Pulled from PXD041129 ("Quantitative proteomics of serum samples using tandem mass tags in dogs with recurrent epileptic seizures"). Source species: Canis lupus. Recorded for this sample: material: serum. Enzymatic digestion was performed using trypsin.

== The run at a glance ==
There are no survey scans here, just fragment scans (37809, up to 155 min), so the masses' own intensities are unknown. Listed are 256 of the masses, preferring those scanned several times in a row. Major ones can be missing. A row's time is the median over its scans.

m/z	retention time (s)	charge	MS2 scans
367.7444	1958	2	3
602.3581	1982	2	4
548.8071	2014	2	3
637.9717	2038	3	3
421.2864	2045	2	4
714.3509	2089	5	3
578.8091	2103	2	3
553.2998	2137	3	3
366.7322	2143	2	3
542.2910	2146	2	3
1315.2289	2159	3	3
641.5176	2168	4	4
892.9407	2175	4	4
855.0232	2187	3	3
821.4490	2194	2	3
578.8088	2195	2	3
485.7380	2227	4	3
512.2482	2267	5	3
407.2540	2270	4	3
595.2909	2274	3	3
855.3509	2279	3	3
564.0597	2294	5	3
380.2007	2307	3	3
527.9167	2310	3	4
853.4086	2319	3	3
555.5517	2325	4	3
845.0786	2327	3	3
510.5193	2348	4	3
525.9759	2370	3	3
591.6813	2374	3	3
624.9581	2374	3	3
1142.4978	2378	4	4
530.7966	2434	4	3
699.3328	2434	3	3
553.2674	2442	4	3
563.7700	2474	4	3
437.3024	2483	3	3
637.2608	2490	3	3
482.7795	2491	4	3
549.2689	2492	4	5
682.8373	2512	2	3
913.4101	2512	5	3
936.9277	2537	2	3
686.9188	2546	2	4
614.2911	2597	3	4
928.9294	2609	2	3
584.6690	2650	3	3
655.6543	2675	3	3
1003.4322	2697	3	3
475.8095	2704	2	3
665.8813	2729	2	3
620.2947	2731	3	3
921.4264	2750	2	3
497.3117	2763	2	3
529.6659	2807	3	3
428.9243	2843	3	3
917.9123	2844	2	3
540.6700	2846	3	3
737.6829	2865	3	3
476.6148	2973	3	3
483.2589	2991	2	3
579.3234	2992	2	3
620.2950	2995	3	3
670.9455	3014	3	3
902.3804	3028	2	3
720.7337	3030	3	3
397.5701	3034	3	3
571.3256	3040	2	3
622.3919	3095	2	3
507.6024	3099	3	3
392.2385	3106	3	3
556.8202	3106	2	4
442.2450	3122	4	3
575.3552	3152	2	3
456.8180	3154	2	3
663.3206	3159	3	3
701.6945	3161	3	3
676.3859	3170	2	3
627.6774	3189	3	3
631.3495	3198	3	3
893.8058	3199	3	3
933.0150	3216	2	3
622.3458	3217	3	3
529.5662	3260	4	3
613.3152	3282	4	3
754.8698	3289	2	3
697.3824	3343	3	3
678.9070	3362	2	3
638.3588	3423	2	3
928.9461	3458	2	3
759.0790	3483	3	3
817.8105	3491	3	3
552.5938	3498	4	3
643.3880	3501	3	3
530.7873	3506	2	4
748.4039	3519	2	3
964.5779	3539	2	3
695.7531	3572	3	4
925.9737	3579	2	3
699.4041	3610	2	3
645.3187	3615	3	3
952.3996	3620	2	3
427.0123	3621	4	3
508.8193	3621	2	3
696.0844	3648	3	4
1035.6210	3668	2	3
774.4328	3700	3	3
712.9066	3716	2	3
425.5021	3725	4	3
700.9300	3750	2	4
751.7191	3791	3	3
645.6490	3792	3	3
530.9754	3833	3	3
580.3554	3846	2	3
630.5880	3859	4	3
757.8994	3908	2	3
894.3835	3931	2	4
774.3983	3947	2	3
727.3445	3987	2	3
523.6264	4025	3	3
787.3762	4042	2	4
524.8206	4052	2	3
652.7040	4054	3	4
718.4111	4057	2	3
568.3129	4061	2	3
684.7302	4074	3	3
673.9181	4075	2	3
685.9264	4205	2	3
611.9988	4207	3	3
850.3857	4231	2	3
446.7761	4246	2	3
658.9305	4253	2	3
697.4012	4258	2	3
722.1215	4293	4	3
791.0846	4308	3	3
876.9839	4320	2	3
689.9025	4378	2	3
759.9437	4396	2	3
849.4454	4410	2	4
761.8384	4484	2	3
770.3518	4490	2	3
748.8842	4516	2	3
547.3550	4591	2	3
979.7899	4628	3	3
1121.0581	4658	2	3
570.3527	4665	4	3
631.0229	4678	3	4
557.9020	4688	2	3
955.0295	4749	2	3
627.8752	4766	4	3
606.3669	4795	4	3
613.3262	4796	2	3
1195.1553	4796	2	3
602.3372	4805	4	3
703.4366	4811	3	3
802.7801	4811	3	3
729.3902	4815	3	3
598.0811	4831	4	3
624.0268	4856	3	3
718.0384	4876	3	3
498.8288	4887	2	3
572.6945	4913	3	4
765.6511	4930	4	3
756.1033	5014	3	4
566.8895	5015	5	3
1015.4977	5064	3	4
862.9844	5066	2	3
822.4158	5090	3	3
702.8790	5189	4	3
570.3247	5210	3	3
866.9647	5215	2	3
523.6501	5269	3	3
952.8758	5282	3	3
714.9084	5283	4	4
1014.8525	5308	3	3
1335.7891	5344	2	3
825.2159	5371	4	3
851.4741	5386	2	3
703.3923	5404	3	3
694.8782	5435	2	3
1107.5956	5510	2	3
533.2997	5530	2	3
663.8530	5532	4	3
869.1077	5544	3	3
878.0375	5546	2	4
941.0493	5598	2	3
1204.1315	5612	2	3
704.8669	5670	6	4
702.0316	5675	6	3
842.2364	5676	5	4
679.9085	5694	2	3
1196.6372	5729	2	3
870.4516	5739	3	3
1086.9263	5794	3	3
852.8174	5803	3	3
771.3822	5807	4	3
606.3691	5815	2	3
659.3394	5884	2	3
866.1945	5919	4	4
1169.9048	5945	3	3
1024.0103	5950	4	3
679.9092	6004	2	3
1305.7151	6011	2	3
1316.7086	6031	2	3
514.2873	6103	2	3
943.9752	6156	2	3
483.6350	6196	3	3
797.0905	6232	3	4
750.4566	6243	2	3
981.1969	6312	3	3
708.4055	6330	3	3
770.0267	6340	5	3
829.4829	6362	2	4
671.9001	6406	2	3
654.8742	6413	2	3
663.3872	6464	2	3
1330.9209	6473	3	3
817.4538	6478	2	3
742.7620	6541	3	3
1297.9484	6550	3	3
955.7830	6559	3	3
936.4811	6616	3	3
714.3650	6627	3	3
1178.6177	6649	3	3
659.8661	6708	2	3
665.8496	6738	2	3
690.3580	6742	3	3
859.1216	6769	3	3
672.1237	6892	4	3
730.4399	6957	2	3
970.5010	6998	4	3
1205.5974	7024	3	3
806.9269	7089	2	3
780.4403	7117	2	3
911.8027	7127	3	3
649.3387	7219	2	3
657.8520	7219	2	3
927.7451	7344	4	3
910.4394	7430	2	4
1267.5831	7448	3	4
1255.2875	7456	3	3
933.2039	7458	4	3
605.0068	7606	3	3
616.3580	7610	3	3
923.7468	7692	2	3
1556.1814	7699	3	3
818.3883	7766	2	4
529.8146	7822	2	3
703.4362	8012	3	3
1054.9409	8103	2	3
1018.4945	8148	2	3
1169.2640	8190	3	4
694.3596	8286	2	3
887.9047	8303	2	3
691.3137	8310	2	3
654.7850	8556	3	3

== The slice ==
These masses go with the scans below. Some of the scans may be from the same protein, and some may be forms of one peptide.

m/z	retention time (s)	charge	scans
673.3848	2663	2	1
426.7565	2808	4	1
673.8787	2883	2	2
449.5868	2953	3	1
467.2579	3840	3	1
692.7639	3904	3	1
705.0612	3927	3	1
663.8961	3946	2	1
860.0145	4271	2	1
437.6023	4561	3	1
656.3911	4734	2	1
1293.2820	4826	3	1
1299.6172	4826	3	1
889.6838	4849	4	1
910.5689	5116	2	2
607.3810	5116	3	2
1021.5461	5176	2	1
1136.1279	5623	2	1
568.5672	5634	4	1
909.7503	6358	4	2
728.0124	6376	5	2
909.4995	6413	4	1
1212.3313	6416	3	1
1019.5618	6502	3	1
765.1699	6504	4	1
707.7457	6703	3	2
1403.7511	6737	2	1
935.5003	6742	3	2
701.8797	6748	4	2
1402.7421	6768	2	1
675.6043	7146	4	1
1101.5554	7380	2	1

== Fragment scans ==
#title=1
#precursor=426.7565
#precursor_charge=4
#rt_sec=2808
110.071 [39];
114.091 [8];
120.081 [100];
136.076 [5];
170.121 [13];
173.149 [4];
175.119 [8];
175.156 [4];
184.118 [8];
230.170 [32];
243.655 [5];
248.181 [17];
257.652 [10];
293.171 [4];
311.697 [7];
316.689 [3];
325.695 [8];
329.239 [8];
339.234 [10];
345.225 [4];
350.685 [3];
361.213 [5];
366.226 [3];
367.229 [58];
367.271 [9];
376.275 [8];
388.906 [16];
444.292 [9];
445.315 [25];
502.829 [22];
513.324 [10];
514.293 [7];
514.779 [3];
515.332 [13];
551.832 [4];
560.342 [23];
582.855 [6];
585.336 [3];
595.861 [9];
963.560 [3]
Peaks accounted for:
mz,ion
376.275,y1 +K[TMT6plex]
367.271,y2(2+) +K[TMT6plex]
445.315,y4(2+) +GV
502.829,y5(2+) +D
560.342,y6(2+) +N[Deamidated]
595.861,y7(2+) +A
367.229,b1 +[TMT6plex]-H
184.118,b1(2+)
514.293,b2 +F
257.652,b2(2+)
585.336,b3 +A
293.171,b3(2+)
350.685,b4(2+) +N[Deamidated]
551.832,y6-NH3(2+)
339.234,a1
110.071,H immonium
120.081,F immonium
230.170,cleaved tag
Candidates:
- [TMT6plex]-HFAN[Deamidated]DGVK[TMT6plex]K[TMT6plex] (confidence 99%)

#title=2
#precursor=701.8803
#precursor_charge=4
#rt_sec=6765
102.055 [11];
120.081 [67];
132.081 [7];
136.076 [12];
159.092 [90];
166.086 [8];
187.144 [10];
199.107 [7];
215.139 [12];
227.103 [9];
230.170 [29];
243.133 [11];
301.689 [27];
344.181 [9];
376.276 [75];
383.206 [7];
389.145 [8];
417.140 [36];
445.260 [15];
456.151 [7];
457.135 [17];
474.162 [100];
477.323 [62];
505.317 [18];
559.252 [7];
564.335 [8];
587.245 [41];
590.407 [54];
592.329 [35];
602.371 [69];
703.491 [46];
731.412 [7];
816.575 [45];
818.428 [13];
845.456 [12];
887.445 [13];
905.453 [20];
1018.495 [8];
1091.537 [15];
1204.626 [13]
Peaks accounted for:
mz,ion
376.276,y1 +K[TMT6plex]
505.317,y2 +E
602.371,y3 +P
301.689,y3(2+)
731.412,y4 +E
845.456,y5 +N
445.260,b2 +[TMT6plex]-SQ
592.329,b3 +F
818.428,b5 +PE
905.453,b6 +S
1091.537,b7 +W
1204.626,b8 +L
887.445,b6-H2O
564.335,a3
187.144,internal TI-CO
199.107,internal PE-CO
215.139,internal TI
227.103,internal PE
243.133,internal IE
344.181,internal TIE
102.055,E immonium
120.081,F immonium
159.092,W immonium
230.170,cleaved tag
Candidates:
- [TMT6plex]-SQFPESWLWTIEILNEPEK[TMT6plex] (confidence 99%)

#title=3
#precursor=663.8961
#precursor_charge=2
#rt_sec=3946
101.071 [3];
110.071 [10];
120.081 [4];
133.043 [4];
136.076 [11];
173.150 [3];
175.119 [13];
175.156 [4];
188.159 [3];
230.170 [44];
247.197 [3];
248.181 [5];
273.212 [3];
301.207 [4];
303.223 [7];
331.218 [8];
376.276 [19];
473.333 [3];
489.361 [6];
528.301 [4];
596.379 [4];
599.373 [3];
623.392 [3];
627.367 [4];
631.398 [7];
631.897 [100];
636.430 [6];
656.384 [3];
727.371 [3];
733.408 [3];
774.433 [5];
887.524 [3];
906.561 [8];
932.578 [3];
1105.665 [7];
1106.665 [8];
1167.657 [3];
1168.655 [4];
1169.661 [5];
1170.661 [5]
Peaks accounted for:
mz,ion
376.276,y1 +K[TMT6plex]
489.361,y2 +L
636.430,y3 +F
331.218,b1 +[TMT6plex]-T
932.578,y6-CH4SO
528.301,b3-CH4SO
627.367,b4-CH4SO
774.433,b5-CH4SO
887.524,b6-CH4SO
303.223,a1
631.897,precursor-CH4SO(2+)
120.081,F immonium
230.170,cleaved tag
Candidates:
- [TMT6plex]-TM[Oxidation]NVFLK[TMT6plex] (confidence 90%)

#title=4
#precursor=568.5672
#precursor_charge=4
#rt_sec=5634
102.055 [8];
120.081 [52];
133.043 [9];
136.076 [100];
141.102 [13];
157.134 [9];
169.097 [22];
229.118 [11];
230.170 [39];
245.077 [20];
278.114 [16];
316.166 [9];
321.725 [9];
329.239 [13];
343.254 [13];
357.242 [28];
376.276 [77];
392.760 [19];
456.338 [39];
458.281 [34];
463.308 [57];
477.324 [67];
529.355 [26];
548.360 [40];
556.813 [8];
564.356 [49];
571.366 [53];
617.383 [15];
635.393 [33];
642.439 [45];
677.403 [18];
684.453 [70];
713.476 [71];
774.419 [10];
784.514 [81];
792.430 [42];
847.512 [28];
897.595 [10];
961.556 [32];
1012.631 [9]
Peaks accounted for:
mz,ion
376.276,y1 +K[TMT6plex]
463.308,y2 +S
564.356,y3 +T
635.393,y4 +A
329.239,b1 +[TMT6plex]-V
458.281,b2 +E
571.366,b3 +L
684.453,b4 +L
847.512,b5 +Y
961.556,b6 +N
617.383,y4-H2O
141.102,internal PA-CO
169.097,internal PA
278.114,internal YN
316.166,internal PAF
102.055,E immonium
120.081,F immonium
133.043,C(cam) immonium
136.076,Y immonium
230.170,cleaved tag
Candidates:
- [TMT6plex]-VELLYNPAFC[Carbamidomethyl]SLATSK[TMT6plex] (confidence 99%)

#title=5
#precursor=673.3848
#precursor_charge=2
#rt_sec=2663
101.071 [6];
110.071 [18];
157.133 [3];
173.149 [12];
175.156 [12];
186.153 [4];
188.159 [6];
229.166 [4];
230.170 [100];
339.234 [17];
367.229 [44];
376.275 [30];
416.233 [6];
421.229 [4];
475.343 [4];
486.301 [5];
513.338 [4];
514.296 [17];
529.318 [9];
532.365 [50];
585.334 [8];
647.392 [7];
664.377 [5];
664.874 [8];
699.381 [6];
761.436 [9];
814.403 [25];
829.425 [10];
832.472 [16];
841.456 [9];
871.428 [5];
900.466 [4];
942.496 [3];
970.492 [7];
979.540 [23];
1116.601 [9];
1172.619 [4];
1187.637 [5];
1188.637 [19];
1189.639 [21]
Compared with scan 1, the neutral mass is about 358.24 Da lighter. Recurring here: scan 1's b1, b2, b3 and y1.
Peaks accounted for:
mz,ion
376.275,y1 +K[TMT6plex]
475.343,y2 +V
532.365,y3 +G
647.392,y4 +D
761.436,y5 +N
832.472,y6 +A
979.540,y7 +F
367.229,b1 +[TMT6plex]-H
514.296,b2 +F
585.334,b3 +A
699.381,b4 +N
814.403,b5 +D
871.428,b6 +G
970.492,b7 +V
339.234,a1
486.301,a2
942.496,a7
664.377,precursor-H2O(2+)
664.874,precursor-NH3(2+)
110.071,H immonium
230.170,cleaved tag
Candidates:
- [TMT6plex]-HFANDGVK[TMT6plex] (confidence 99%)

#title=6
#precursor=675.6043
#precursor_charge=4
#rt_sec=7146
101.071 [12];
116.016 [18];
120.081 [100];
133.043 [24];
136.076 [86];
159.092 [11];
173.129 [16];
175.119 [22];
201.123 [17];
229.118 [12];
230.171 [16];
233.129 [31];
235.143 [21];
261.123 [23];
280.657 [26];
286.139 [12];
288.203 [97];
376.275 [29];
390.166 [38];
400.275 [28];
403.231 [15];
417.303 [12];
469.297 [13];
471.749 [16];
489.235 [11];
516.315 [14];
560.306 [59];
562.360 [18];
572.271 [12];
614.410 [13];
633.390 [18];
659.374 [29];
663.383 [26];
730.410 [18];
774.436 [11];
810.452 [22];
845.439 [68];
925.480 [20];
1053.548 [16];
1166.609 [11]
Peaks accounted for:
mz,ion
175.119,y1 +R
288.203,y2 +L
403.231,y3 +D
516.315,y4 +I
663.383,y5 +F
810.452,y6 +F
925.480,y7 +D
1053.548,y8 +Q
1166.609,y9 +L
400.275,b2 +[TMT6plex]-GI
560.306,b3 +C[Carbamidomethyl]
659.374,b4 +V
730.410,b5 +A
845.439,b6 +D
173.129,internal VT-CO
201.123,internal VT
229.118,internal EV
233.129,internal PY-CO
261.123,internal PY
286.139,internal VAD
390.166,internal PYE
489.235,internal PYEV
101.071,Q immonium
120.081,F immonium
133.043,C(cam) immonium
136.076,Y immonium
230.171,cleaved tag
Candidates:
- [TMT6plex]-GIC[Carbamidomethyl]VADPYEVTVLQDFFIDLR (confidence 99%)

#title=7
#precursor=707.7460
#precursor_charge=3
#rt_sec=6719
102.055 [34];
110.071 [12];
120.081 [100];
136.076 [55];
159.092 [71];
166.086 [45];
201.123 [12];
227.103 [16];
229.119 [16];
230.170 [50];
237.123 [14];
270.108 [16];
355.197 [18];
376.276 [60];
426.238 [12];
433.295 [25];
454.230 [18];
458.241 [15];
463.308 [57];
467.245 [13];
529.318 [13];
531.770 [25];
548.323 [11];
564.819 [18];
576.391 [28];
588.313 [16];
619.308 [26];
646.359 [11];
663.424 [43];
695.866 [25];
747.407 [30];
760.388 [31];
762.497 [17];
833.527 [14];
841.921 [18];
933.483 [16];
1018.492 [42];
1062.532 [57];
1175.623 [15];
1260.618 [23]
Peaks accounted for:
mz,ion
376.276,y1 +K[TMT6plex]
463.308,y2 +S
576.391,y3 +L
663.424,y4 +S
762.497,y5 +V
833.527,y6 +A
646.359,b4
747.407,b5 +T
933.483,b6 +W
1062.532,b7 +E
1175.623,b8 +I
102.055,E immonium
159.092,W immonium
230.170,cleaved tag
Candidates:
- [TMT6plex]-DSITTWEILAVSLSK[TMT6plex] (confidence 99%)

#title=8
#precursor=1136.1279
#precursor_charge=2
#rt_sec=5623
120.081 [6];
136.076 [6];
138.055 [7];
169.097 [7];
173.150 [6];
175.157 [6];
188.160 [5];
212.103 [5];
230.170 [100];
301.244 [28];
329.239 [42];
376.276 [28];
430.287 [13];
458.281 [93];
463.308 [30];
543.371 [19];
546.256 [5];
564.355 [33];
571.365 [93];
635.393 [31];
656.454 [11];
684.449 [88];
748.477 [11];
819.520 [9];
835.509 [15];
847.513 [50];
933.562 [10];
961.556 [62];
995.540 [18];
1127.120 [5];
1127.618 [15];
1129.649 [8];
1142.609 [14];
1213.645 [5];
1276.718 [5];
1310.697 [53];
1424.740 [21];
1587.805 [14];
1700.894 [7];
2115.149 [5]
The same neutral mass as scan 4, at another charge and at about the same time. The peaks in common include that scan's b3, b4, b5, b6, y1, y2, y3 and y4.
Peaks accounted for:
mz,ion
376.276,y1 +K[TMT6plex]
463.308,y2 +S
564.355,y3 +T
635.393,y4 +A
748.477,y5 +L
835.509,y6 +S
995.540,y7 +C[Carbamidomethyl]
1142.609,y8 +F
1213.645,y9 +A
1310.697,y10 +P
1424.740,y11 +N
1587.805,y12 +Y
1700.894,y13 +L
329.239,b1 +[TMT6plex]-V
458.281,b2 +E
571.365,b3 +L
684.449,b4 +L
847.513,b5 +Y
961.556,b6 +N
1129.649,b8 +PA
1276.718,b9 +F
301.244,a1
430.287,a2
543.371,a3
656.454,a4
819.520,a5
933.562,a6
1127.120,precursor-H2O(2+)
1127.618,precursor-NH3(2+)
169.097,internal PA
212.103,internal NP
120.081,F immonium
136.076,Y immonium
230.170,cleaved tag
Candidates:
- [TMT6plex]-VELLYNPAFC[Carbamidomethyl]SLATSK[TMT6plex] (confidence 99%)

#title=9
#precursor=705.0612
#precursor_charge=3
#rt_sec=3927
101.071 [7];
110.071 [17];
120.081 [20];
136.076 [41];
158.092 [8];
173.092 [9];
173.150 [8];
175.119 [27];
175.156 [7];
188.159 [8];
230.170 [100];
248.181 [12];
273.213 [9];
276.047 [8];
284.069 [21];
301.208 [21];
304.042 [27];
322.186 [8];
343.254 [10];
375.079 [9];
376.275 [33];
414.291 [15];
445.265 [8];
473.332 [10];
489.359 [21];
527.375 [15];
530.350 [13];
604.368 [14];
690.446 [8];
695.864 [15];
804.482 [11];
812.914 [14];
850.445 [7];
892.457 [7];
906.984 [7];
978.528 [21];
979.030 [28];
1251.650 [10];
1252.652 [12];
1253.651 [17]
Peaks accounted for:
mz,ion
376.275,y1 +K[TMT6plex]
489.359,y2 +I
445.265,y5(2+) +RED
850.445,y11(2+)
906.984,y12(2+) +I
301.208,b1 +[TMT6plex]-A
414.291,b2 +I
527.375,b3 +L
804.482,b5 +YN
812.914,b11(2+)
273.213,a1
101.071,Q immonium
136.076,Y immonium
230.170,cleaved tag
Candidates:
- [TMT6plex]-AILYNYQEREDIK[TMT6plex] (confidence 99%)

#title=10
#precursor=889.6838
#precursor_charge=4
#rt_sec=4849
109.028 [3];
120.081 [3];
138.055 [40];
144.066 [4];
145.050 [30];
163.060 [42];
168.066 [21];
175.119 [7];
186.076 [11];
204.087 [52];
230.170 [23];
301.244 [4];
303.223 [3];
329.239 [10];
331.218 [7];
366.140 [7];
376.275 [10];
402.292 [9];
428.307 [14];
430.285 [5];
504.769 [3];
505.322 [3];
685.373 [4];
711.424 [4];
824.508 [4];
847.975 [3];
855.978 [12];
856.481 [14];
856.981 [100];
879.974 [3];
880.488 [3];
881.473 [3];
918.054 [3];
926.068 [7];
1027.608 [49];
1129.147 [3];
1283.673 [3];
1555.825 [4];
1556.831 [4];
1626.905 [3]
Peaks accounted for:
mz,ion
175.119,y1 +R
329.239,b1 +[TMT6plex]-V
428.307,b2 +V
711.424,b5 +PEG
824.508,b6 +I
301.244,a1
138.055,ox HexNAc fragment
144.066,ox HexNAc fragment
168.066,ox HexNAc-2H2O
186.076,ox HexNAc-H2O
204.087,ox HexNAc
366.140,ox HexHexNAc
926.068,Y0(2+)
1129.147,Y2(2+)
230.170,cleaved tag
Candidates:
- [TMT6plex]-VVPEGILVN[Glycan:HexNAc2Hex8]QTLAIR at M+2 (confidence 90%)

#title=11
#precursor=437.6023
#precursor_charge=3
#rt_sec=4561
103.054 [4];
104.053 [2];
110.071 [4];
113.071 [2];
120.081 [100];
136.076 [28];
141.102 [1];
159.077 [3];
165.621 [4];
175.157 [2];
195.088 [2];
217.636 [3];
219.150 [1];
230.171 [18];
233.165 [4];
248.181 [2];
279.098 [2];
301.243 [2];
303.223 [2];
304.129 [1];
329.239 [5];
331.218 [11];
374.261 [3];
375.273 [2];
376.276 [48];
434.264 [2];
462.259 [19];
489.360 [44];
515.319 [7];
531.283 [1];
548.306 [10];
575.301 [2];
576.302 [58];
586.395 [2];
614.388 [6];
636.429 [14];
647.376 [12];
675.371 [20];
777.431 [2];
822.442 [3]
Compared with scan 3, the neutral mass is about 15.99 Da lighter. Recurring here: scan 3's b1, y1, y2 and y3.
Peaks accounted for:
mz,ion
376.276,y1 +K[TMT6plex]
489.360,y2 +L
636.429,y3 +F
331.218,b1 +[TMT6plex]-T
462.259,b2 +M
576.302,b3 +N
675.371,b4 +V
822.442,b5 +F
303.223,a1
434.264,a2
548.306,a3
647.376,a4
104.053,M immonium
120.081,F immonium
230.171,cleaved tag
Candidates:
- [TMT6plex]-TMNVFLK[TMT6plex] (confidence 99%)

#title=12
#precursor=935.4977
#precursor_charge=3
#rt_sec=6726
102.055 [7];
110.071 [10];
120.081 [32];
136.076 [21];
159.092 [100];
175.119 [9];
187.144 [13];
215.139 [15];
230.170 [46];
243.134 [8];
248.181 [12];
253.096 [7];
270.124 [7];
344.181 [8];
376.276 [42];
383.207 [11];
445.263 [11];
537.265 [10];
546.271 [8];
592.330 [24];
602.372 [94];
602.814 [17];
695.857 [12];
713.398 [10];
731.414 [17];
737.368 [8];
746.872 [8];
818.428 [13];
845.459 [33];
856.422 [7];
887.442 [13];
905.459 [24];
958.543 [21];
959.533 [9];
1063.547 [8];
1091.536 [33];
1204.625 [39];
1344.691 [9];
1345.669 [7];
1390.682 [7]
The same neutral mass as scan 2, at another charge. Shared peaks include that scan's b5, b6, b7, b8, y1, y3, y4 and y5.
Peaks accounted for:
mz,ion
376.276,y1 +K[TMT6plex]
602.372,y3 +PE
731.414,y4 +E
845.459,y5 +N
958.543,y6 +L
445.263,b2 +[TMT6plex]-SQ
592.330,b3 +F
818.428,b5 +PE
905.459,b6 +S
1091.536,b7 +W
1204.625,b8 +L
713.398,y4-H2O
887.442,b6-H2O
1063.547,a7
187.144,internal TI-CO
215.139,internal TI
243.134,internal IE
344.181,internal TIE
102.055,E immonium
120.081,F immonium
159.092,W immonium
230.170,cleaved tag
Candidates:
- [TMT6plex]-SQFPESWLWTIEILNEPEK[TMT6plex] (confidence 99%)

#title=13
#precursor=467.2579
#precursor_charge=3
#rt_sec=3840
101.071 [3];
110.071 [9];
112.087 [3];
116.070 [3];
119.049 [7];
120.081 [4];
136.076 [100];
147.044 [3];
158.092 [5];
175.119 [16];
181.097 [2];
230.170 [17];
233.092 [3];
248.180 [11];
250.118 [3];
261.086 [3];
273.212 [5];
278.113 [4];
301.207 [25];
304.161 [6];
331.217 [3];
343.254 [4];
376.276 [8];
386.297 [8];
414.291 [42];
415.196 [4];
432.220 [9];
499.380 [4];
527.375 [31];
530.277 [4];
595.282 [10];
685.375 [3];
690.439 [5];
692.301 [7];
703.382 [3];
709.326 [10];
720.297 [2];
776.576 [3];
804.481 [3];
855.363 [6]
Peaks accounted for:
mz,ion
175.119,y1 +R
304.161,y2 +E
432.220,y3 +Q
595.282,y4 +Y
709.326,y5 +N
301.207,b1 +[TMT6plex]-A
414.291,b2 +I
527.375,b3 +L
690.439,b4 +Y
804.481,b5 +N
158.092,y1-NH3
415.196,y3-NH3
692.301,y5-NH3
855.363,y6-NH3
273.212,a1
386.297,a2
499.380,a3
250.118,internal YN-CO
278.113,internal YN
101.071,Q immonium
112.087,R-NH3 immonium
136.076,Y immonium
230.170,cleaved tag
Candidates:
- [TMT6plex]-AILYNYQER at M+1 (confidence 99%)

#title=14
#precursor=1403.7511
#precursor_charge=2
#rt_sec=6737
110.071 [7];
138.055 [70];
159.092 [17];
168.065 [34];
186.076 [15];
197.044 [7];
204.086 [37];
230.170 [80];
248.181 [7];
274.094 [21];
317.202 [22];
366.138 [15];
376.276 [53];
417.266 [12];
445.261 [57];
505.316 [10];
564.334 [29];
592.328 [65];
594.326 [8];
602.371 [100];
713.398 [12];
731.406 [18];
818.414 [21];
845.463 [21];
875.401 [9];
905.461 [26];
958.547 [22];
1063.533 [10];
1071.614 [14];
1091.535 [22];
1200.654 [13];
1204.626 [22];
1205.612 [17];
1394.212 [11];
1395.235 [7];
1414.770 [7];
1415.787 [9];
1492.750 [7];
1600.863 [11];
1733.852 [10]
Peaks accounted for:
mz,ion
376.276,y1 +K[TMT6plex]
505.316,y2 +E
602.371,y3 +P
731.406,y4 +E
845.463,y5 +N
958.547,y6 +L
1071.614,y7 +I
1200.654,y8 +E
1600.863,y11 +WTI
317.202,b1 +[TMT6plex]-S
445.261,b2 +Q
592.328,b3 +F
818.414,b5 +PE
905.461,b6 +S
1091.535,b7 +W
1204.626,b8 +L
1733.852,b12
713.398,y4-H2O
417.266,a2
564.334,a3
1063.533,a7
1394.212,precursor-NH3(2+)
159.092,W immonium
230.170,cleaved tag
Candidates:
- [TMT6plex]-SQFPESWLWTIEILNEPEK[TMT6plex] at M+2 (confidence 99%)

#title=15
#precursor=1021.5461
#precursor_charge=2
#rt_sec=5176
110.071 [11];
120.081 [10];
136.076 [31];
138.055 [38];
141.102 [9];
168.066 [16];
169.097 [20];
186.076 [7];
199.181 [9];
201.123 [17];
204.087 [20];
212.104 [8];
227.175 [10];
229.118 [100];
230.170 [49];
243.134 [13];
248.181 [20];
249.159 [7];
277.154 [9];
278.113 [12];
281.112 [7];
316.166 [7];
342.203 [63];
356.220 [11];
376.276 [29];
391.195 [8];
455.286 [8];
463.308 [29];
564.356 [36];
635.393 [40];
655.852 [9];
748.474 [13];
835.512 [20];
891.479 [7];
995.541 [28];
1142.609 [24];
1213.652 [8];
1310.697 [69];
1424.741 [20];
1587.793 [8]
Compared with scan 4, the neutral mass is about 229.16 Da lighter. The peaks in common include scan 4's y1, y2, y3 and y4. Shifted by that mass: that scan's b2 to 229.118, b3 to 342.203, b4 to 455.286.
Peaks accounted for:
mz,ion
376.276,y1 +K[TMT6plex]
463.308,y2 +S
564.356,y3 +T
635.393,y4 +A
748.474,y5 +L
835.512,y6 +S
995.541,y7 +C[Carbamidomethyl]
1142.609,y8 +F
1213.652,y9 +A
1310.697,y10 +P
655.852,y10(2+)
1424.741,y11 +N
1587.793,y12 +Y
229.118,b2 +VE
342.203,b3 +L
455.286,b4 +L
201.123,a2
141.102,internal PA-CO
169.097,internal PA
199.181,internal LL-CO
212.104,internal NP
227.175,internal LL
243.134,internal EL
249.159,internal LY-CO
277.154,internal LY
278.113,internal YN
316.166,internal PAF
356.220,internal ELL
391.195,internal LYN
120.081,F immonium
136.076,Y immonium
230.170,cleaved tag
Candidates:
- VELLYNPAFC[Carbamidomethyl]SLATSK[TMT6plex] (confidence 99%)

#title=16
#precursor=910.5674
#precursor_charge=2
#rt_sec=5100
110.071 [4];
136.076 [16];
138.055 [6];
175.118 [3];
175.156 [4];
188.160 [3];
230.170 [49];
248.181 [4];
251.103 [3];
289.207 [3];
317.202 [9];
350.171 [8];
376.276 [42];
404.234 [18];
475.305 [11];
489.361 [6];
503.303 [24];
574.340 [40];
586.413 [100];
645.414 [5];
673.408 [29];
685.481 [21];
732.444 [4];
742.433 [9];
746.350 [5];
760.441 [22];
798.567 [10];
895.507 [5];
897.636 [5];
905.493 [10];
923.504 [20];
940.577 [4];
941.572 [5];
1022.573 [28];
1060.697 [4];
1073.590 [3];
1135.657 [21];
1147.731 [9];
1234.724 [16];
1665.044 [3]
Peaks accounted for:
mz,ion
376.276,y1 +K[TMT6plex]
489.361,y2 +L
586.413,y3 +P
685.481,y4 +V
798.567,y5 +I
897.636,y6 +V
1060.697,y7 +Y
1147.731,y8 +S
317.202,b1 +[TMT6plex]-S
404.234,b2 +S
503.303,b3 +V
574.340,b4 +A
673.408,b5 +V
760.441,b6 +S
923.504,b7 +Y
1022.573,b8 +V
1135.657,b9 +I
1234.724,b10 +V
742.433,b6-H2O
905.493,b7-H2O
289.207,a1
475.305,a3
645.414,a5
732.444,a6
895.507,a7
251.103,internal SY
350.171,internal VSY
136.076,Y immonium
230.170,cleaved tag
Candidates:
- [TMT6plex]-SSVAVSYVIVPLK[TMT6plex] (confidence 99%)

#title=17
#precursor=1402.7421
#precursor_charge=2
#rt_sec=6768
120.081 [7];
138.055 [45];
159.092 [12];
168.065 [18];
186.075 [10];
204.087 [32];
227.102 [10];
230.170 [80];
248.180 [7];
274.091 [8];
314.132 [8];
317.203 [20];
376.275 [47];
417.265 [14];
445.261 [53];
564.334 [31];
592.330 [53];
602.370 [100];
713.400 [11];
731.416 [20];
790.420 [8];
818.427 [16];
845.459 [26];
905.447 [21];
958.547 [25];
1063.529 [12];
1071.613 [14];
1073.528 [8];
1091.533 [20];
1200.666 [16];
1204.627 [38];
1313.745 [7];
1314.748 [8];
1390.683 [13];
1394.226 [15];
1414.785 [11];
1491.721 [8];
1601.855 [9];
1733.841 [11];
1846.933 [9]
The same neutral mass as scan 12, in a different charge state. Shared peaks include that scan's b6, b7, b8, y1, y3, y4, y5 and y6.
Peaks accounted for:
mz,ion
376.275,y1 +K[TMT6plex]
602.370,y3 +PE
731.416,y4 +E
845.459,y5 +N
958.547,y6 +L
1071.613,y7 +I
1200.666,y8 +E
1313.745,y9 +I
1414.785,y10 +T
317.203,b1 +[TMT6plex]-S
445.261,b2 +Q
592.330,b3 +F
818.427,b5 +PE
905.447,b6 +S
1091.533,b7 +W
1204.627,b8 +L
1390.683,b9 +W
1491.721,b10 +T
1733.841,b12 +IE
1846.933,b13 +I
713.400,y4-H2O
1073.528,b7-H2O
417.265,a2
564.334,a3
1394.226,precursor-NH3(2+)
227.102,internal PE
314.132,internal PES
120.081,F immonium
159.092,W immonium
230.170,cleaved tag
1314.748,y9 M+1
Candidates:
- [TMT6plex]-SQFPESWLWTIEILNEPEK[TMT6plex] (confidence 90%)

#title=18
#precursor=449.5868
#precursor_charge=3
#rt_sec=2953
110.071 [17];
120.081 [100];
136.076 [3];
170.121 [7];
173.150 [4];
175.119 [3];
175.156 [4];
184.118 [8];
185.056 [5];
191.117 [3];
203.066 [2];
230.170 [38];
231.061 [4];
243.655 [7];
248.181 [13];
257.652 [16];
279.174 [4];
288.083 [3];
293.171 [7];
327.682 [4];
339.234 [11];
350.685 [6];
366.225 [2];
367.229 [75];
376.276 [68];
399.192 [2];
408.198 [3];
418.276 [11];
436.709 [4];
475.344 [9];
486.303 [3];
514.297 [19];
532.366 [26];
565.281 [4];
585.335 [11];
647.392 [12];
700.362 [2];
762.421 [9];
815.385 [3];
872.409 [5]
Relative to scan 5, the neutral mass is about 0.98 Da heavier. The peaks in common include scan 5's b1, b2, b3, y1, y2, y3 and y4. Shifted by that mass: scan 5's b4 to 700.362, b5 to 815.385, b6 to 872.409, y5 to 762.421.
Peaks accounted for:
mz,ion
376.276,y1 +K[TMT6plex]
475.344,y2 +V
532.366,y3 +G
647.392,y4 +D
762.421,y5 +N[Deamidated]
367.229,b1 +[TMT6plex]-H
184.118,b1(2+)
514.297,b2 +F
257.652,b2(2+)
585.335,b3 +A
293.171,b3(2+)
700.362,b4 +N[Deamidated]
350.685,b4(2+)
815.385,b5 +D
408.198,b5(2+)
872.409,b6 +G
436.709,b6(2+)
399.192,b5-H2O(2+)
339.234,a1
486.303,a2
203.066,internal N[Deamidated]D-CO
231.061,internal N[Deamidated]D
288.083,internal N[Deamidated]DG
110.071,H immonium
120.081,F immonium
230.170,cleaved tag
Candidates:
- [TMT6plex]-HFAN[Deamidated]DGVK[TMT6plex] (confidence 99%)

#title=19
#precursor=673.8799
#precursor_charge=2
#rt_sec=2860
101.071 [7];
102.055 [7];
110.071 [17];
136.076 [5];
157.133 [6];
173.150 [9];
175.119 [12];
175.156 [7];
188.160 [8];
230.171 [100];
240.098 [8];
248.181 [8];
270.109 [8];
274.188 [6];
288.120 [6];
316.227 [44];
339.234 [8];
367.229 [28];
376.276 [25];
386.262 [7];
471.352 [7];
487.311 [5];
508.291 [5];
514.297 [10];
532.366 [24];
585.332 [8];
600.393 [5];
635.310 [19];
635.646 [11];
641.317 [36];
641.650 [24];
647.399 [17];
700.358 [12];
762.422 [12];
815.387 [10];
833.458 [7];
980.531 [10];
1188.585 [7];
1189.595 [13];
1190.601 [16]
Same neutral mass as scan 18, at another charge, but 2 min earlier. The peaks in common include scan 18's b2, b3, b4, b5, y1, y3, y4 and y5.
Peaks accounted for:
mz,ion
376.276,y1 +K[TMT6plex]
532.366,y3 +GV
647.399,y4 +D
762.422,y5 +N[Deamidated]
833.458,y6 +A
980.531,y7 +F
367.229,b1 +[TMT6plex]-H
514.297,b2 +F
585.332,b3 +A
700.358,b4 +N[Deamidated]
815.387,b5 +D
339.234,a1
110.071,H immonium
230.171,cleaved tag
Candidates:
- [TMT6plex]-HFAN[Deamidated]DGVK[TMT6plex] (confidence 99%)

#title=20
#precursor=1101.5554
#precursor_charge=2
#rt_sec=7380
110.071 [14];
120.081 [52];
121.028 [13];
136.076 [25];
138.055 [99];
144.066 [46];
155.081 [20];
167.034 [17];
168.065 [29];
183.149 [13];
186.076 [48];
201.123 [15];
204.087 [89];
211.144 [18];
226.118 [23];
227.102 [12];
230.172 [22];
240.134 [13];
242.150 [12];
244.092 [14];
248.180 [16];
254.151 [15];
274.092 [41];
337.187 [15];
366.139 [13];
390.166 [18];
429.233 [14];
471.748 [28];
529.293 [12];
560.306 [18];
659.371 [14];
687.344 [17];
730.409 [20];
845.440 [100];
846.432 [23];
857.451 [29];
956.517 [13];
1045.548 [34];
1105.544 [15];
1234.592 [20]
Relative to scan 6, this peptide measures about 497.29 Da lighter. The peaks in common include scan 6's b3, b4, b5 and b6.
Peaks accounted for:
mz,ion
560.306,b3 +[TMT6plex]-GIC[Carbamidomethyl]
659.371,b4 +V
730.409,b5 +A
845.440,b6 +D
1105.544,b8 +PY
1234.592,b9 +E
390.166,internal PYE
429.233,internal EVTV
120.081,F immonium
136.076,Y immonium
230.172,cleaved tag
Candidates:
- [TMT6plex]-GIC[Carbamidomethyl]VADPYEVTVLQDFF (confidence 75%)

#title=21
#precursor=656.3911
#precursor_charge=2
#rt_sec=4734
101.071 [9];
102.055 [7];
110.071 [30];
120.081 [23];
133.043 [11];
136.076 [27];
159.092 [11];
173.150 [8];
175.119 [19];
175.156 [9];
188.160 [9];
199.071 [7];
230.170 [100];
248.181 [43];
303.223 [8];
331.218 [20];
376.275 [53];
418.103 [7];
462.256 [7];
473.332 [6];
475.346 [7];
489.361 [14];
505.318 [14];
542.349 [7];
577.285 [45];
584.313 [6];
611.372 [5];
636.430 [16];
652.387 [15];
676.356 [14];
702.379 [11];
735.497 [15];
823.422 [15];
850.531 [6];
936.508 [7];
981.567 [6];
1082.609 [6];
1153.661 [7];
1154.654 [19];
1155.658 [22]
Compared with scan 11, the neutral mass is about 0.98 Da heavier. Recurring here: scan 11's b1, b2, y1, y2 and y3. Moved by the same mass: that scan's b3 to 577.285, b4 to 676.356, b5 to 823.422.
Peaks accounted for:
mz,ion
376.275,y1 +K[TMT6plex]
489.361,y2 +L
636.430,y3 +F
735.497,y4 +V
850.531,y5 +N[Deamidated]
981.567,y6 +M
331.218,b1 +[TMT6plex]-T
462.256,b2 +M
577.285,b3 +N[Deamidated]
676.356,b4 +V
823.422,b5 +F
936.508,b6 +L
303.223,a1
120.081,F immonium
230.170,cleaved tag
Candidates:
- [TMT6plex]-TMN[Deamidated]VFLK[TMT6plex] (confidence 99%)

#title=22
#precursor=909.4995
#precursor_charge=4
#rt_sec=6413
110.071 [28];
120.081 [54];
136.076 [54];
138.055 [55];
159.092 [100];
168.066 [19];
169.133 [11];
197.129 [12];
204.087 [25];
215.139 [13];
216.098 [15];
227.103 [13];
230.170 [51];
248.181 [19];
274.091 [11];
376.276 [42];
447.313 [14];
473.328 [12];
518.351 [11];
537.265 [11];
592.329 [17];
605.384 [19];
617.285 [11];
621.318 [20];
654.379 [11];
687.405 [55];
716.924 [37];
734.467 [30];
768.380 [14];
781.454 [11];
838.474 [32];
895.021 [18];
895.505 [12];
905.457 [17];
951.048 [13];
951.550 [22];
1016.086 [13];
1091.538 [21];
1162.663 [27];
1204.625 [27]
Relative to scan 2, this peptide measures about 830.48 Da heavier. The peaks in common include scan 2's b3, b6, b7, b8 and y1. Shifted by that mass, divided by the ion's charge: scan 2's y3(2+) to 716.924 (y9(2+) here).
Peaks accounted for:
mz,ion
376.276,y1 +K[TMT6plex]
734.467,y5
716.924,y9(2+)
781.454,y10(2+) +E
838.474,y11(2+) +N
895.021,y12(2+) +L
951.550,y13(2+) +I
1016.086,y14(2+) +E
592.329,b3 +[TMT6plex]-SQF
905.457,b6 +PES
1091.538,b7 +W
1204.625,b8 +L
197.129,internal TI-H2O
215.139,internal TI
227.103,internal PE
120.081,F immonium
159.092,W immonium
230.170,cleaved tag
Candidates:
- [TMT6plex]-SQFPESWLWTIEILNEPEK[TMT6plex]N[Deamidated]GISTK[TMT6plex] (confidence 95%)

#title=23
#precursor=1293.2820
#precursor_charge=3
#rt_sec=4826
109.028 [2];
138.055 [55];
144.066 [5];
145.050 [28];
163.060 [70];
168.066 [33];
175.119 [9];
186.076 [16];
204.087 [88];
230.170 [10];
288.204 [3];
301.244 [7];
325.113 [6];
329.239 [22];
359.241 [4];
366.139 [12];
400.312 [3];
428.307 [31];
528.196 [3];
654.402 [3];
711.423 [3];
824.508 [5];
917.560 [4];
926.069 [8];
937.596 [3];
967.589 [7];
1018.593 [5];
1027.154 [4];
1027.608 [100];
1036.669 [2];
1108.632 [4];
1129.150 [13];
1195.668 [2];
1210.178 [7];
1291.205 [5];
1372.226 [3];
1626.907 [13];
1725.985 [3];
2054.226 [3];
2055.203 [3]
Peaks accounted for:
mz,ion
175.119,y1 +R
288.204,y2 +I
359.241,y3 +A
329.239,b1 +[TMT6plex]-V
428.307,b2 +V
654.402,b4 +PE
711.423,b5 +G
824.508,b6 +I
937.596,b7 +L
1036.669,b8 +V
301.244,a1
400.312,a2
138.055,ox HexNAc fragment
144.066,ox HexNAc fragment
168.066,ox HexNAc-2H2O
186.076,ox HexNAc-H2O
204.087,ox HexNAc
366.139,ox HexHexNAc
528.196,ox Hex2HexNAc
926.069,Y0(2+)
1129.150,Y2(2+)
1210.178,Y3(2+)
1291.205,Y4(2+)
1372.226,Y5(2+)
230.170,cleaved tag
Candidates:
- [TMT6plex]-VVPEGILVN[Glycan:HexNAc2Hex10]QTLAIR (confidence 90%)

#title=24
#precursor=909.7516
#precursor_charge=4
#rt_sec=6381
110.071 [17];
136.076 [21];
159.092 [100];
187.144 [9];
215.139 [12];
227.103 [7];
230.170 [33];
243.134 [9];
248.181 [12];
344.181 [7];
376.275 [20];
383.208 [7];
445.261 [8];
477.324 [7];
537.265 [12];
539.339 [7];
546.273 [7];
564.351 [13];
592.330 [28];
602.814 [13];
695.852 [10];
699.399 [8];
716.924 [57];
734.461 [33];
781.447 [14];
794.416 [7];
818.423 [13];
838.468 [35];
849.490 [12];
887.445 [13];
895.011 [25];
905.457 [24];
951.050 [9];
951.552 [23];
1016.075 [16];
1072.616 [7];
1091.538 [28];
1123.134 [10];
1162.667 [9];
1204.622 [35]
Peaks accounted for:
mz,ion
376.275,y1 +K[TMT6plex]
477.324,y2 +T
564.351,y3 +S
734.461,y5 +GI
849.490,y6 +N[Deamidated]
716.924,y9(2+) +PEK[TMT6plex]
781.447,y10(2+) +E
838.468,y11(2+) +N
895.011,y12(2+) +L
951.552,y13(2+) +I
1016.075,y14(2+) +E
1072.616,y15(2+) +I
1123.134,y16(2+) +T
445.261,b2 +[TMT6plex]-SQ
592.330,b3 +F
818.423,b5 +PE
905.457,b6 +S
1091.538,b7 +W
1204.622,b8 +L
887.445,b6-H2O
187.144,internal TI-CO
215.139,internal TI
227.103,internal PE
243.134,internal IE
344.181,internal TIE
159.092,W immonium
230.170,cleaved tag
Candidates:
- [TMT6plex]-SQFPESWLWTIEILNEPEK[TMT6plex]N[Deamidated]GISTK[TMT6plex] at M+1 (confidence 90%)

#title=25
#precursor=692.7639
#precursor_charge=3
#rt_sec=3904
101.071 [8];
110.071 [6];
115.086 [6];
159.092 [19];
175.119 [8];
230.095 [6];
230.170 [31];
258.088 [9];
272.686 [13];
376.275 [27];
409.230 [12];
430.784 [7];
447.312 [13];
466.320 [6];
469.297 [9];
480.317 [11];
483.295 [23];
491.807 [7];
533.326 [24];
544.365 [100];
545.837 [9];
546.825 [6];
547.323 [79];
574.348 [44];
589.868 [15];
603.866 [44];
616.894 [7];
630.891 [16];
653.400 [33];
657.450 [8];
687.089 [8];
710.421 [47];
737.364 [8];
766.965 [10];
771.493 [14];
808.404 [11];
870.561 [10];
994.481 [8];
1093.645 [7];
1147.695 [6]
Peaks accounted for:
mz,ion
376.275,y1 +K[TMT6plex]
447.312,y2 +A
544.365,y3 +P
272.686,y3(2+)
657.450,y4 +I
771.493,y5 +N
870.561,y6 +V
483.295,b4(2+)
1093.645,b5 +Q
547.323,b5(2+)
603.866,b6(2+) +I
653.400,b7(2+) +V
710.421,b8(2+) +N
766.965,b9(2+) +I
687.089,precursor-NH3(3+)
101.071,Q immonium
230.170,cleaved tag
Candidates:
- [TMT6plex]-K[TMT6plex]SYQQIVNIPAK[TMT6plex] (confidence 99%)

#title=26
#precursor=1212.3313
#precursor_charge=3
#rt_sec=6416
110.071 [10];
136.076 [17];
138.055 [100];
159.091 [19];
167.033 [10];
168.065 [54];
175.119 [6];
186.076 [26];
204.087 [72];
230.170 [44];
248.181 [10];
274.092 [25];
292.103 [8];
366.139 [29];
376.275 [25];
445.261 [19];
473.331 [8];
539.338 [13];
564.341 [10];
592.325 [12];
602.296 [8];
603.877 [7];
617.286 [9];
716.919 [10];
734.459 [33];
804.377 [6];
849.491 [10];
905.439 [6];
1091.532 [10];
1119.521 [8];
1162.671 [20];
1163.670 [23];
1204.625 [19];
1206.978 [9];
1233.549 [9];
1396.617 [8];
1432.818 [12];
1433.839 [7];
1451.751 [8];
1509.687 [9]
Same neutral mass as scan 22, in a different charge state and at about the same time. Shared peaks include that scan's b3, b6, b7, b8, y1, y5 and y9(2+).
Peaks accounted for:
mz,ion
376.275,y1 +K[TMT6plex]
734.459,y5
849.491,y6 +N[Deamidated]
603.877,y7(2+) +K[TMT6plex]
1432.818,y9 +PE
716.919,y9(2+)
445.261,b2 +[TMT6plex]-SQ
592.325,b3 +F
905.439,b6 +PES
1091.532,b7 +W
1204.625,b8 +L
564.341,a3
159.091,W immonium
230.170,cleaved tag
Candidates:
- [TMT6plex]-SQFPESWLWTIEILNEPEK[TMT6plex]N[Deamidated]GISTK[TMT6plex] (confidence 90%)

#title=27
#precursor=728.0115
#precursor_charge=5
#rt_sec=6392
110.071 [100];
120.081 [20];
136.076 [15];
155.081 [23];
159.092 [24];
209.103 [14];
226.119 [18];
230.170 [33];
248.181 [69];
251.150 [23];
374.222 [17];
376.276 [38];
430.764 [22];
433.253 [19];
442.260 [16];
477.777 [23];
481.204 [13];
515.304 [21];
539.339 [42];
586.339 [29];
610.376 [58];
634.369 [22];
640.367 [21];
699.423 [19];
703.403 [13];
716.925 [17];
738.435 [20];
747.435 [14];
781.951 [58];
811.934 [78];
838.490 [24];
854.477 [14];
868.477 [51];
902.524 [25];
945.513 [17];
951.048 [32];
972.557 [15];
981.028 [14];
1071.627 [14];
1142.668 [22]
Peaks accounted for: nothing assigned
Candidates: no peptide assigned

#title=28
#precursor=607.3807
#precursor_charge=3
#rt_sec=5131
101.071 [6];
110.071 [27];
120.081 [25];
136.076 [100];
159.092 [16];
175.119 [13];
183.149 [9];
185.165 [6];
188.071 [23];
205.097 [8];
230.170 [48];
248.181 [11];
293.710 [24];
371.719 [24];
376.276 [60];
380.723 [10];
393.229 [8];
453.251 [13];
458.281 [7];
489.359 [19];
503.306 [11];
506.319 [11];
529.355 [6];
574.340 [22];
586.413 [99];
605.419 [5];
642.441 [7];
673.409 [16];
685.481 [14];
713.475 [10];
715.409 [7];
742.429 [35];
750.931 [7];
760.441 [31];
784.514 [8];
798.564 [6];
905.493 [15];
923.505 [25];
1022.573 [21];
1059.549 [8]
Same neutral mass as scan 16, in a different charge state. The peaks in common include that scan's b6, b7, b8, y1, y2, y3, y4 and y5.
Peaks accounted for:
mz,ion
376.276,y1 +K[TMT6plex]
489.359,y2 +L
586.413,y3 +P
293.710,y3(2+)
685.481,y4 +V
798.564,y5 +I
503.306,b3 +[TMT6plex]-SSV
574.340,b4 +A
673.409,b5 +V
760.441,b6 +S
923.505,b7 +Y
1022.573,b8 +V
742.429,b6-H2O
905.493,b7-H2O
136.076,Y immonium
230.170,cleaved tag
Candidates:
- [TMT6plex]-SSVAVSYVIVPLK[TMT6plex] (confidence 99%)

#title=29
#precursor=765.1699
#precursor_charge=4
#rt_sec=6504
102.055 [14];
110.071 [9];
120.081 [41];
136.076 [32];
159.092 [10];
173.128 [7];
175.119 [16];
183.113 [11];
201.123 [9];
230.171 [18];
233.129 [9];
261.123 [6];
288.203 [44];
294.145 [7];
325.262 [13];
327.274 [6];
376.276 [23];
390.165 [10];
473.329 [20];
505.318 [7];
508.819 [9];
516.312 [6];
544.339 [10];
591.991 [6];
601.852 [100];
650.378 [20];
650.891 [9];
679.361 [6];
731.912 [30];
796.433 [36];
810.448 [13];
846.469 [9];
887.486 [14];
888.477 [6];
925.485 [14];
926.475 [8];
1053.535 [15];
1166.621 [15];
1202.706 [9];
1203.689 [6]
Peaks accounted for:
mz,ion
175.119,y1 +R
288.203,y2 +L
516.312,y4 +ID
810.448,y6 +FF
925.485,y7 +D
1053.535,y8 +Q
1166.621,y9 +L
508.819,b5(2+)
544.339,b6(2+) +A
1202.706,b7 +D
601.852,b7(2+)
650.378,b8(2+) +P
731.912,b9(2+) +Y
796.433,b10(2+) +E
887.486,b12-H2O(2+)
173.128,internal VT-CO
183.113,internal VT-H2O
201.123,internal VT
233.129,internal PY-CO
261.123,internal PY
390.165,internal PYE
102.055,E immonium
120.081,F immonium
136.076,Y immonium
230.171,cleaved tag
Candidates:
- [TMT6plex]-K[TMT6plex]GIC[Carbamidomethyl]VADPYEVTVLQDFFIDLR at M+1 (confidence 99%)

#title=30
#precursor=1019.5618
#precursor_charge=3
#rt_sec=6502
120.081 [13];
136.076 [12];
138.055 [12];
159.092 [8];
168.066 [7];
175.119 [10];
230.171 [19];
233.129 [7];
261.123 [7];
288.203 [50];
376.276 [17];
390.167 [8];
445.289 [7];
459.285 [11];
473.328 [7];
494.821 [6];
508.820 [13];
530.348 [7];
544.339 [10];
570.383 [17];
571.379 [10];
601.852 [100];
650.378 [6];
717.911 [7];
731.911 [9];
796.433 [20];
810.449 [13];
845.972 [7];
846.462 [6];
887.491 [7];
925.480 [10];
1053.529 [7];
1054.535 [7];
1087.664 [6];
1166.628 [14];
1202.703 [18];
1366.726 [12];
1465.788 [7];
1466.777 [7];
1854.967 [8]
Compared with scan 6, this peptide measures about 357.28 Da heavier. Shared peaks include that scan's y1, y2, y6, y7, y8 and y9. Moved by the same mass: scan 6's b5 to 1087.664 (b6 here), b6 to 1202.703 (b7 here).
Peaks accounted for:
mz,ion
175.119,y1 +R
288.203,y2 +L
810.449,y6
925.480,y7 +D
1053.529,y8 +Q
1166.628,y9 +L
1366.726,y11 +TV
1465.788,y12 +V
1854.967,y15 +PYE
459.285,b4(2+)
508.820,b5(2+) +V
1087.664,b6 +A
544.339,b6(2+)
1202.703,b7 +D
601.852,b7(2+)
650.378,b8(2+) +P
731.911,b9(2+) +Y
796.433,b10(2+) +E
845.972,b11(2+) +V
887.491,b12-H2O(2+)
233.129,internal PY-CO
261.123,internal PY
390.167,internal PYE
120.081,F immonium
136.076,Y immonium
230.171,cleaved tag
1054.535,y8 M+1
Candidates:
- [TMT6plex]-K[TMT6plex]GIC[Carbamidomethyl]VADPYEVTVLQDFFIDLR (confidence 90%)

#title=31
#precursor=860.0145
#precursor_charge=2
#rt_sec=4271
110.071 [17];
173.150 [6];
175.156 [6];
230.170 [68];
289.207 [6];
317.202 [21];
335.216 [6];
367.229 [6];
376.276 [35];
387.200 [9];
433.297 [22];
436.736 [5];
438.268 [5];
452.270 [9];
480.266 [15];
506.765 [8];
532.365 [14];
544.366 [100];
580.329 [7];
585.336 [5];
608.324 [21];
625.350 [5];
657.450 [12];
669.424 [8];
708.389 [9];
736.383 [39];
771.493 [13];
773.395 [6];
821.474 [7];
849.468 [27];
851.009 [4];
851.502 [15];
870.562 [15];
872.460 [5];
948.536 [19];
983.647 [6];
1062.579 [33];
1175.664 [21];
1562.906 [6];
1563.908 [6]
Against scan 25, the neutral mass is about 357.26 Da lighter. Recurring here: scan 25's y1, y3, y4, y5 and y6. Shifted by that mass: scan 25's b5 to 736.383 (b4 here).
Peaks accounted for:
mz,ion
376.276,y1 +K[TMT6plex]
544.366,y3 +PA
657.450,y4 +I
771.493,y5 +N
870.562,y6 +V
983.647,y7 +I
317.202,b1 +[TMT6plex]-S
480.266,b2 +Y
608.324,b3 +Q
736.383,b4 +Q
849.468,b5 +I
948.536,b6 +V
1062.579,b7 +N
1175.664,b8 +I
289.207,a1
452.270,a2
580.329,a3
708.389,a4
821.474,a5
851.009,precursor-H2O(2+)
851.502,precursor-NH3(2+)
230.170,cleaved tag
Candidates:
- [TMT6plex]-SYQQIVNIPAK[TMT6plex] (confidence 99%)
Looks chimeric with: [TMT6plex]-HAFMGVASVESASGEAFHVGK[TMT6plex], 3+, precursor 859.45. Ions: y2 433.297, b2 438.268, y3 532.365, b3 585.336, y4 669.424, b5 773.395, b6 872.460

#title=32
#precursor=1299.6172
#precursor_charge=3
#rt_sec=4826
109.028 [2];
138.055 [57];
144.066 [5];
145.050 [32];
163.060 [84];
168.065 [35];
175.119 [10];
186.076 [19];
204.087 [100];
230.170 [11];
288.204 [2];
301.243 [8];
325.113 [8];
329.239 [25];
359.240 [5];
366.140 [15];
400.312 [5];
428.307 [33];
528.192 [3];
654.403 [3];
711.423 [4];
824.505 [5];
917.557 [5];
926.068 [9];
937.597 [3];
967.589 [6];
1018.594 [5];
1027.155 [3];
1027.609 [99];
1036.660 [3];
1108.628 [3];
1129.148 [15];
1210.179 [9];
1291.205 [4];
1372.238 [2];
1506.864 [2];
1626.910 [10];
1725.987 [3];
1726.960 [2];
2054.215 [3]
Peaks accounted for:
mz,ion
175.119,y1 +R
288.204,y2 +I
359.240,y3 +A
329.239,b1 +[TMT6plex]-V
428.307,b2 +V
654.403,b4 +PE
711.423,b5 +G
824.505,b6 +I
937.597,b7 +L
1036.660,b8 +V
301.243,a1
400.312,a2
138.055,ox HexNAc fragment
144.066,ox HexNAc fragment
168.065,ox HexNAc-2H2O
186.076,ox HexNAc-H2O
204.087,ox HexNAc
366.140,ox HexHexNAc
528.192,ox Hex2HexNAc
926.068,Y0(2+)
1129.148,Y2(2+)
1210.179,Y3(2+)
1291.205,Y4(2+)
2054.215,Y1
230.170,cleaved tag
Candidates:
- [TMT6plex]-VVPEGILVNQTLAIR, glycosylated (about 2044 Da of glycan, composition uncertain), taking the precursor as the M+2 isotope peak (confidence 90%)

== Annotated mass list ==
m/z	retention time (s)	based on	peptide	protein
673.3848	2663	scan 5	[TMT6plex]-HFANDGVK[TMT6plex]	Complement C3 (A0A8C0NYP3)
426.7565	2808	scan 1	[TMT6plex]-HFAN[Deamidated]DGVK[TMT6plex]K[TMT6plex]	Complement C3 (A0A8C0NYP3)
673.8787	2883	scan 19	[TMT6plex]-HFAN[Deamidated]DGVK[TMT6plex]	Complement C3 (A0A8C0NYP3)
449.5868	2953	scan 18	[TMT6plex]-HFAN[Deamidated]DGVK[TMT6plex]	Complement C3 (A0A8C0NYP3)
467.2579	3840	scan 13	[TMT6plex]-AILYNYQER at M+1	Complement C3 (A0A8C0NYP3)
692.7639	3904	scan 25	[TMT6plex]-K[TMT6plex]SYQQIVNIPAK[TMT6plex]	Complement C3 (A0A8C0NYP3)
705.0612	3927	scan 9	[TMT6plex]-AILYNYQEREDIK[TMT6plex]	Complement C3 (A0A8C0NYP3)
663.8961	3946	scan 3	[TMT6plex]-TM[Oxidation]NVFLK[TMT6plex]	Complement C3 (A0A8C0NYP3)
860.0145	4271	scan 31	[TMT6plex]-SYQQIVNIPAK[TMT6plex]	Complement C3 (A0A8C0NYP3)
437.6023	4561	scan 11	[TMT6plex]-TMNVFLK[TMT6plex]	Complement C3 (A0A8C0NYP3)
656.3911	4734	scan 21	[TMT6plex]-TMN[Deamidated]VFLK[TMT6plex]	Complement C3 (A0A8C0NYP3)
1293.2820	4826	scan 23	[TMT6plex]-VVPEGILVN[Glycan:HexNAc2Hex10]QTLAIR	Complement C3 (A0A8C0NYP3)
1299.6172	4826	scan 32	[TMT6plex]-VVPEGILVNQTLAIR, glycosylated (about 2044 Da of glycan, composition uncertain), taking the precursor as the M+2 isotope peak	Complement C3 (A0A8C0NYP3)
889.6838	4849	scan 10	[TMT6plex]-VVPEGILVN[Glycan:HexNAc2Hex8]QTLAIR at M+2	Complement C3 (A0A8C0NYP3)
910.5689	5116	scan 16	[TMT6plex]-SSVAVSYVIVPLK[TMT6plex]	Complement C3 (A0A8C0NYP3)
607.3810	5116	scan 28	[TMT6plex]-SSVAVSYVIVPLK[TMT6plex]	Complement C3 (A0A8C0NYP3)
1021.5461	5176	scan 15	VELLYNPAFC[Carbamidomethyl]SLATSK[TMT6plex]	Complement C3 (A0A8C0NYP3)
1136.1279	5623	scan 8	[TMT6plex]-VELLYNPAFC[Carbamidomethyl]SLATSK[TMT6plex]	Complement C3 (A0A8C0NYP3)
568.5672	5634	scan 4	[TMT6plex]-VELLYNPAFC[Carbamidomethyl]SLATSK[TMT6plex]	Complement C3 (A0A8C0NYP3)
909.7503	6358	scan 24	[TMT6plex]-SQFPESWLWTIEILNEPEK[TMT6plex]N[Deamidated]GISTK[TMT6plex] at M+1	Complement C3 (A0A8C0NYP3)
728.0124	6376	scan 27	unlabelled	-
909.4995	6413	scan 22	[TMT6plex]-SQFPESWLWTIEILNEPEK[TMT6plex]N[Deamidated]GISTK[TMT6plex]	Complement C3 (A0A8C0NYP3)
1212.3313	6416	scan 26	[TMT6plex]-SQFPESWLWTIEILNEPEK[TMT6plex]N[Deamidated]GISTK[TMT6plex]	Complement C3 (A0A8C0NYP3)
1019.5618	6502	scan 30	[TMT6plex]-K[TMT6plex]GIC[Carbamidomethyl]VADPYEVTVLQDFFIDLR	Complement C3 (A0A8C0NYP3)
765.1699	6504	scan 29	[TMT6plex]-K[TMT6plex]GIC[Carbamidomethyl]VADPYEVTVLQDFFIDLR at M+1	Complement C3 (A0A8C0NYP3)
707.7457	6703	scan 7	[TMT6plex]-DSITTWEILAVSLSK[TMT6plex]	Complement C3 (A0A8C0NYP3)
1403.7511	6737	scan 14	[TMT6plex]-SQFPESWLWTIEILNEPEK[TMT6plex] at M+2	Complement C3 (A0A8C0NYP3)
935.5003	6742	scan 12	[TMT6plex]-SQFPESWLWTIEILNEPEK[TMT6plex]	Complement C3 (A0A8C0NYP3)
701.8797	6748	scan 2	[TMT6plex]-SQFPESWLWTIEILNEPEK[TMT6plex]	Complement C3 (A0A8C0NYP3)
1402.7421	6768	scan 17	[TMT6plex]-SQFPESWLWTIEILNEPEK[TMT6plex]	Complement C3 (A0A8C0NYP3)
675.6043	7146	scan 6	[TMT6plex]-GIC[Carbamidomethyl]VADPYEVTVLQDFFIDLR	Complement C3 (A0A8C0NYP3)
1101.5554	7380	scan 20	[TMT6plex]-GIC[Carbamidomethyl]VADPYEVTVLQDFF (uncertain)	Complement C3 (A0A8C0NYP3), if the peptide is right

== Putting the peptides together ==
- Scans 1, 2, 3, 4, 5, 6, 7, 8, 9, 10, 11, 12, 13, 14, 15, 16, 17, 18, 19, 21, 22, 23, 24, 25, 26, 28, 29, 30, 31 and 32: 15 peptides of Complement C3 (C3, A0A8C0NYP3). These scans cover residues 815-861, 863-884, 899-911, 914-954, 969-977 and 981-995 of its 1713 residues. Scan 20 may belong here too.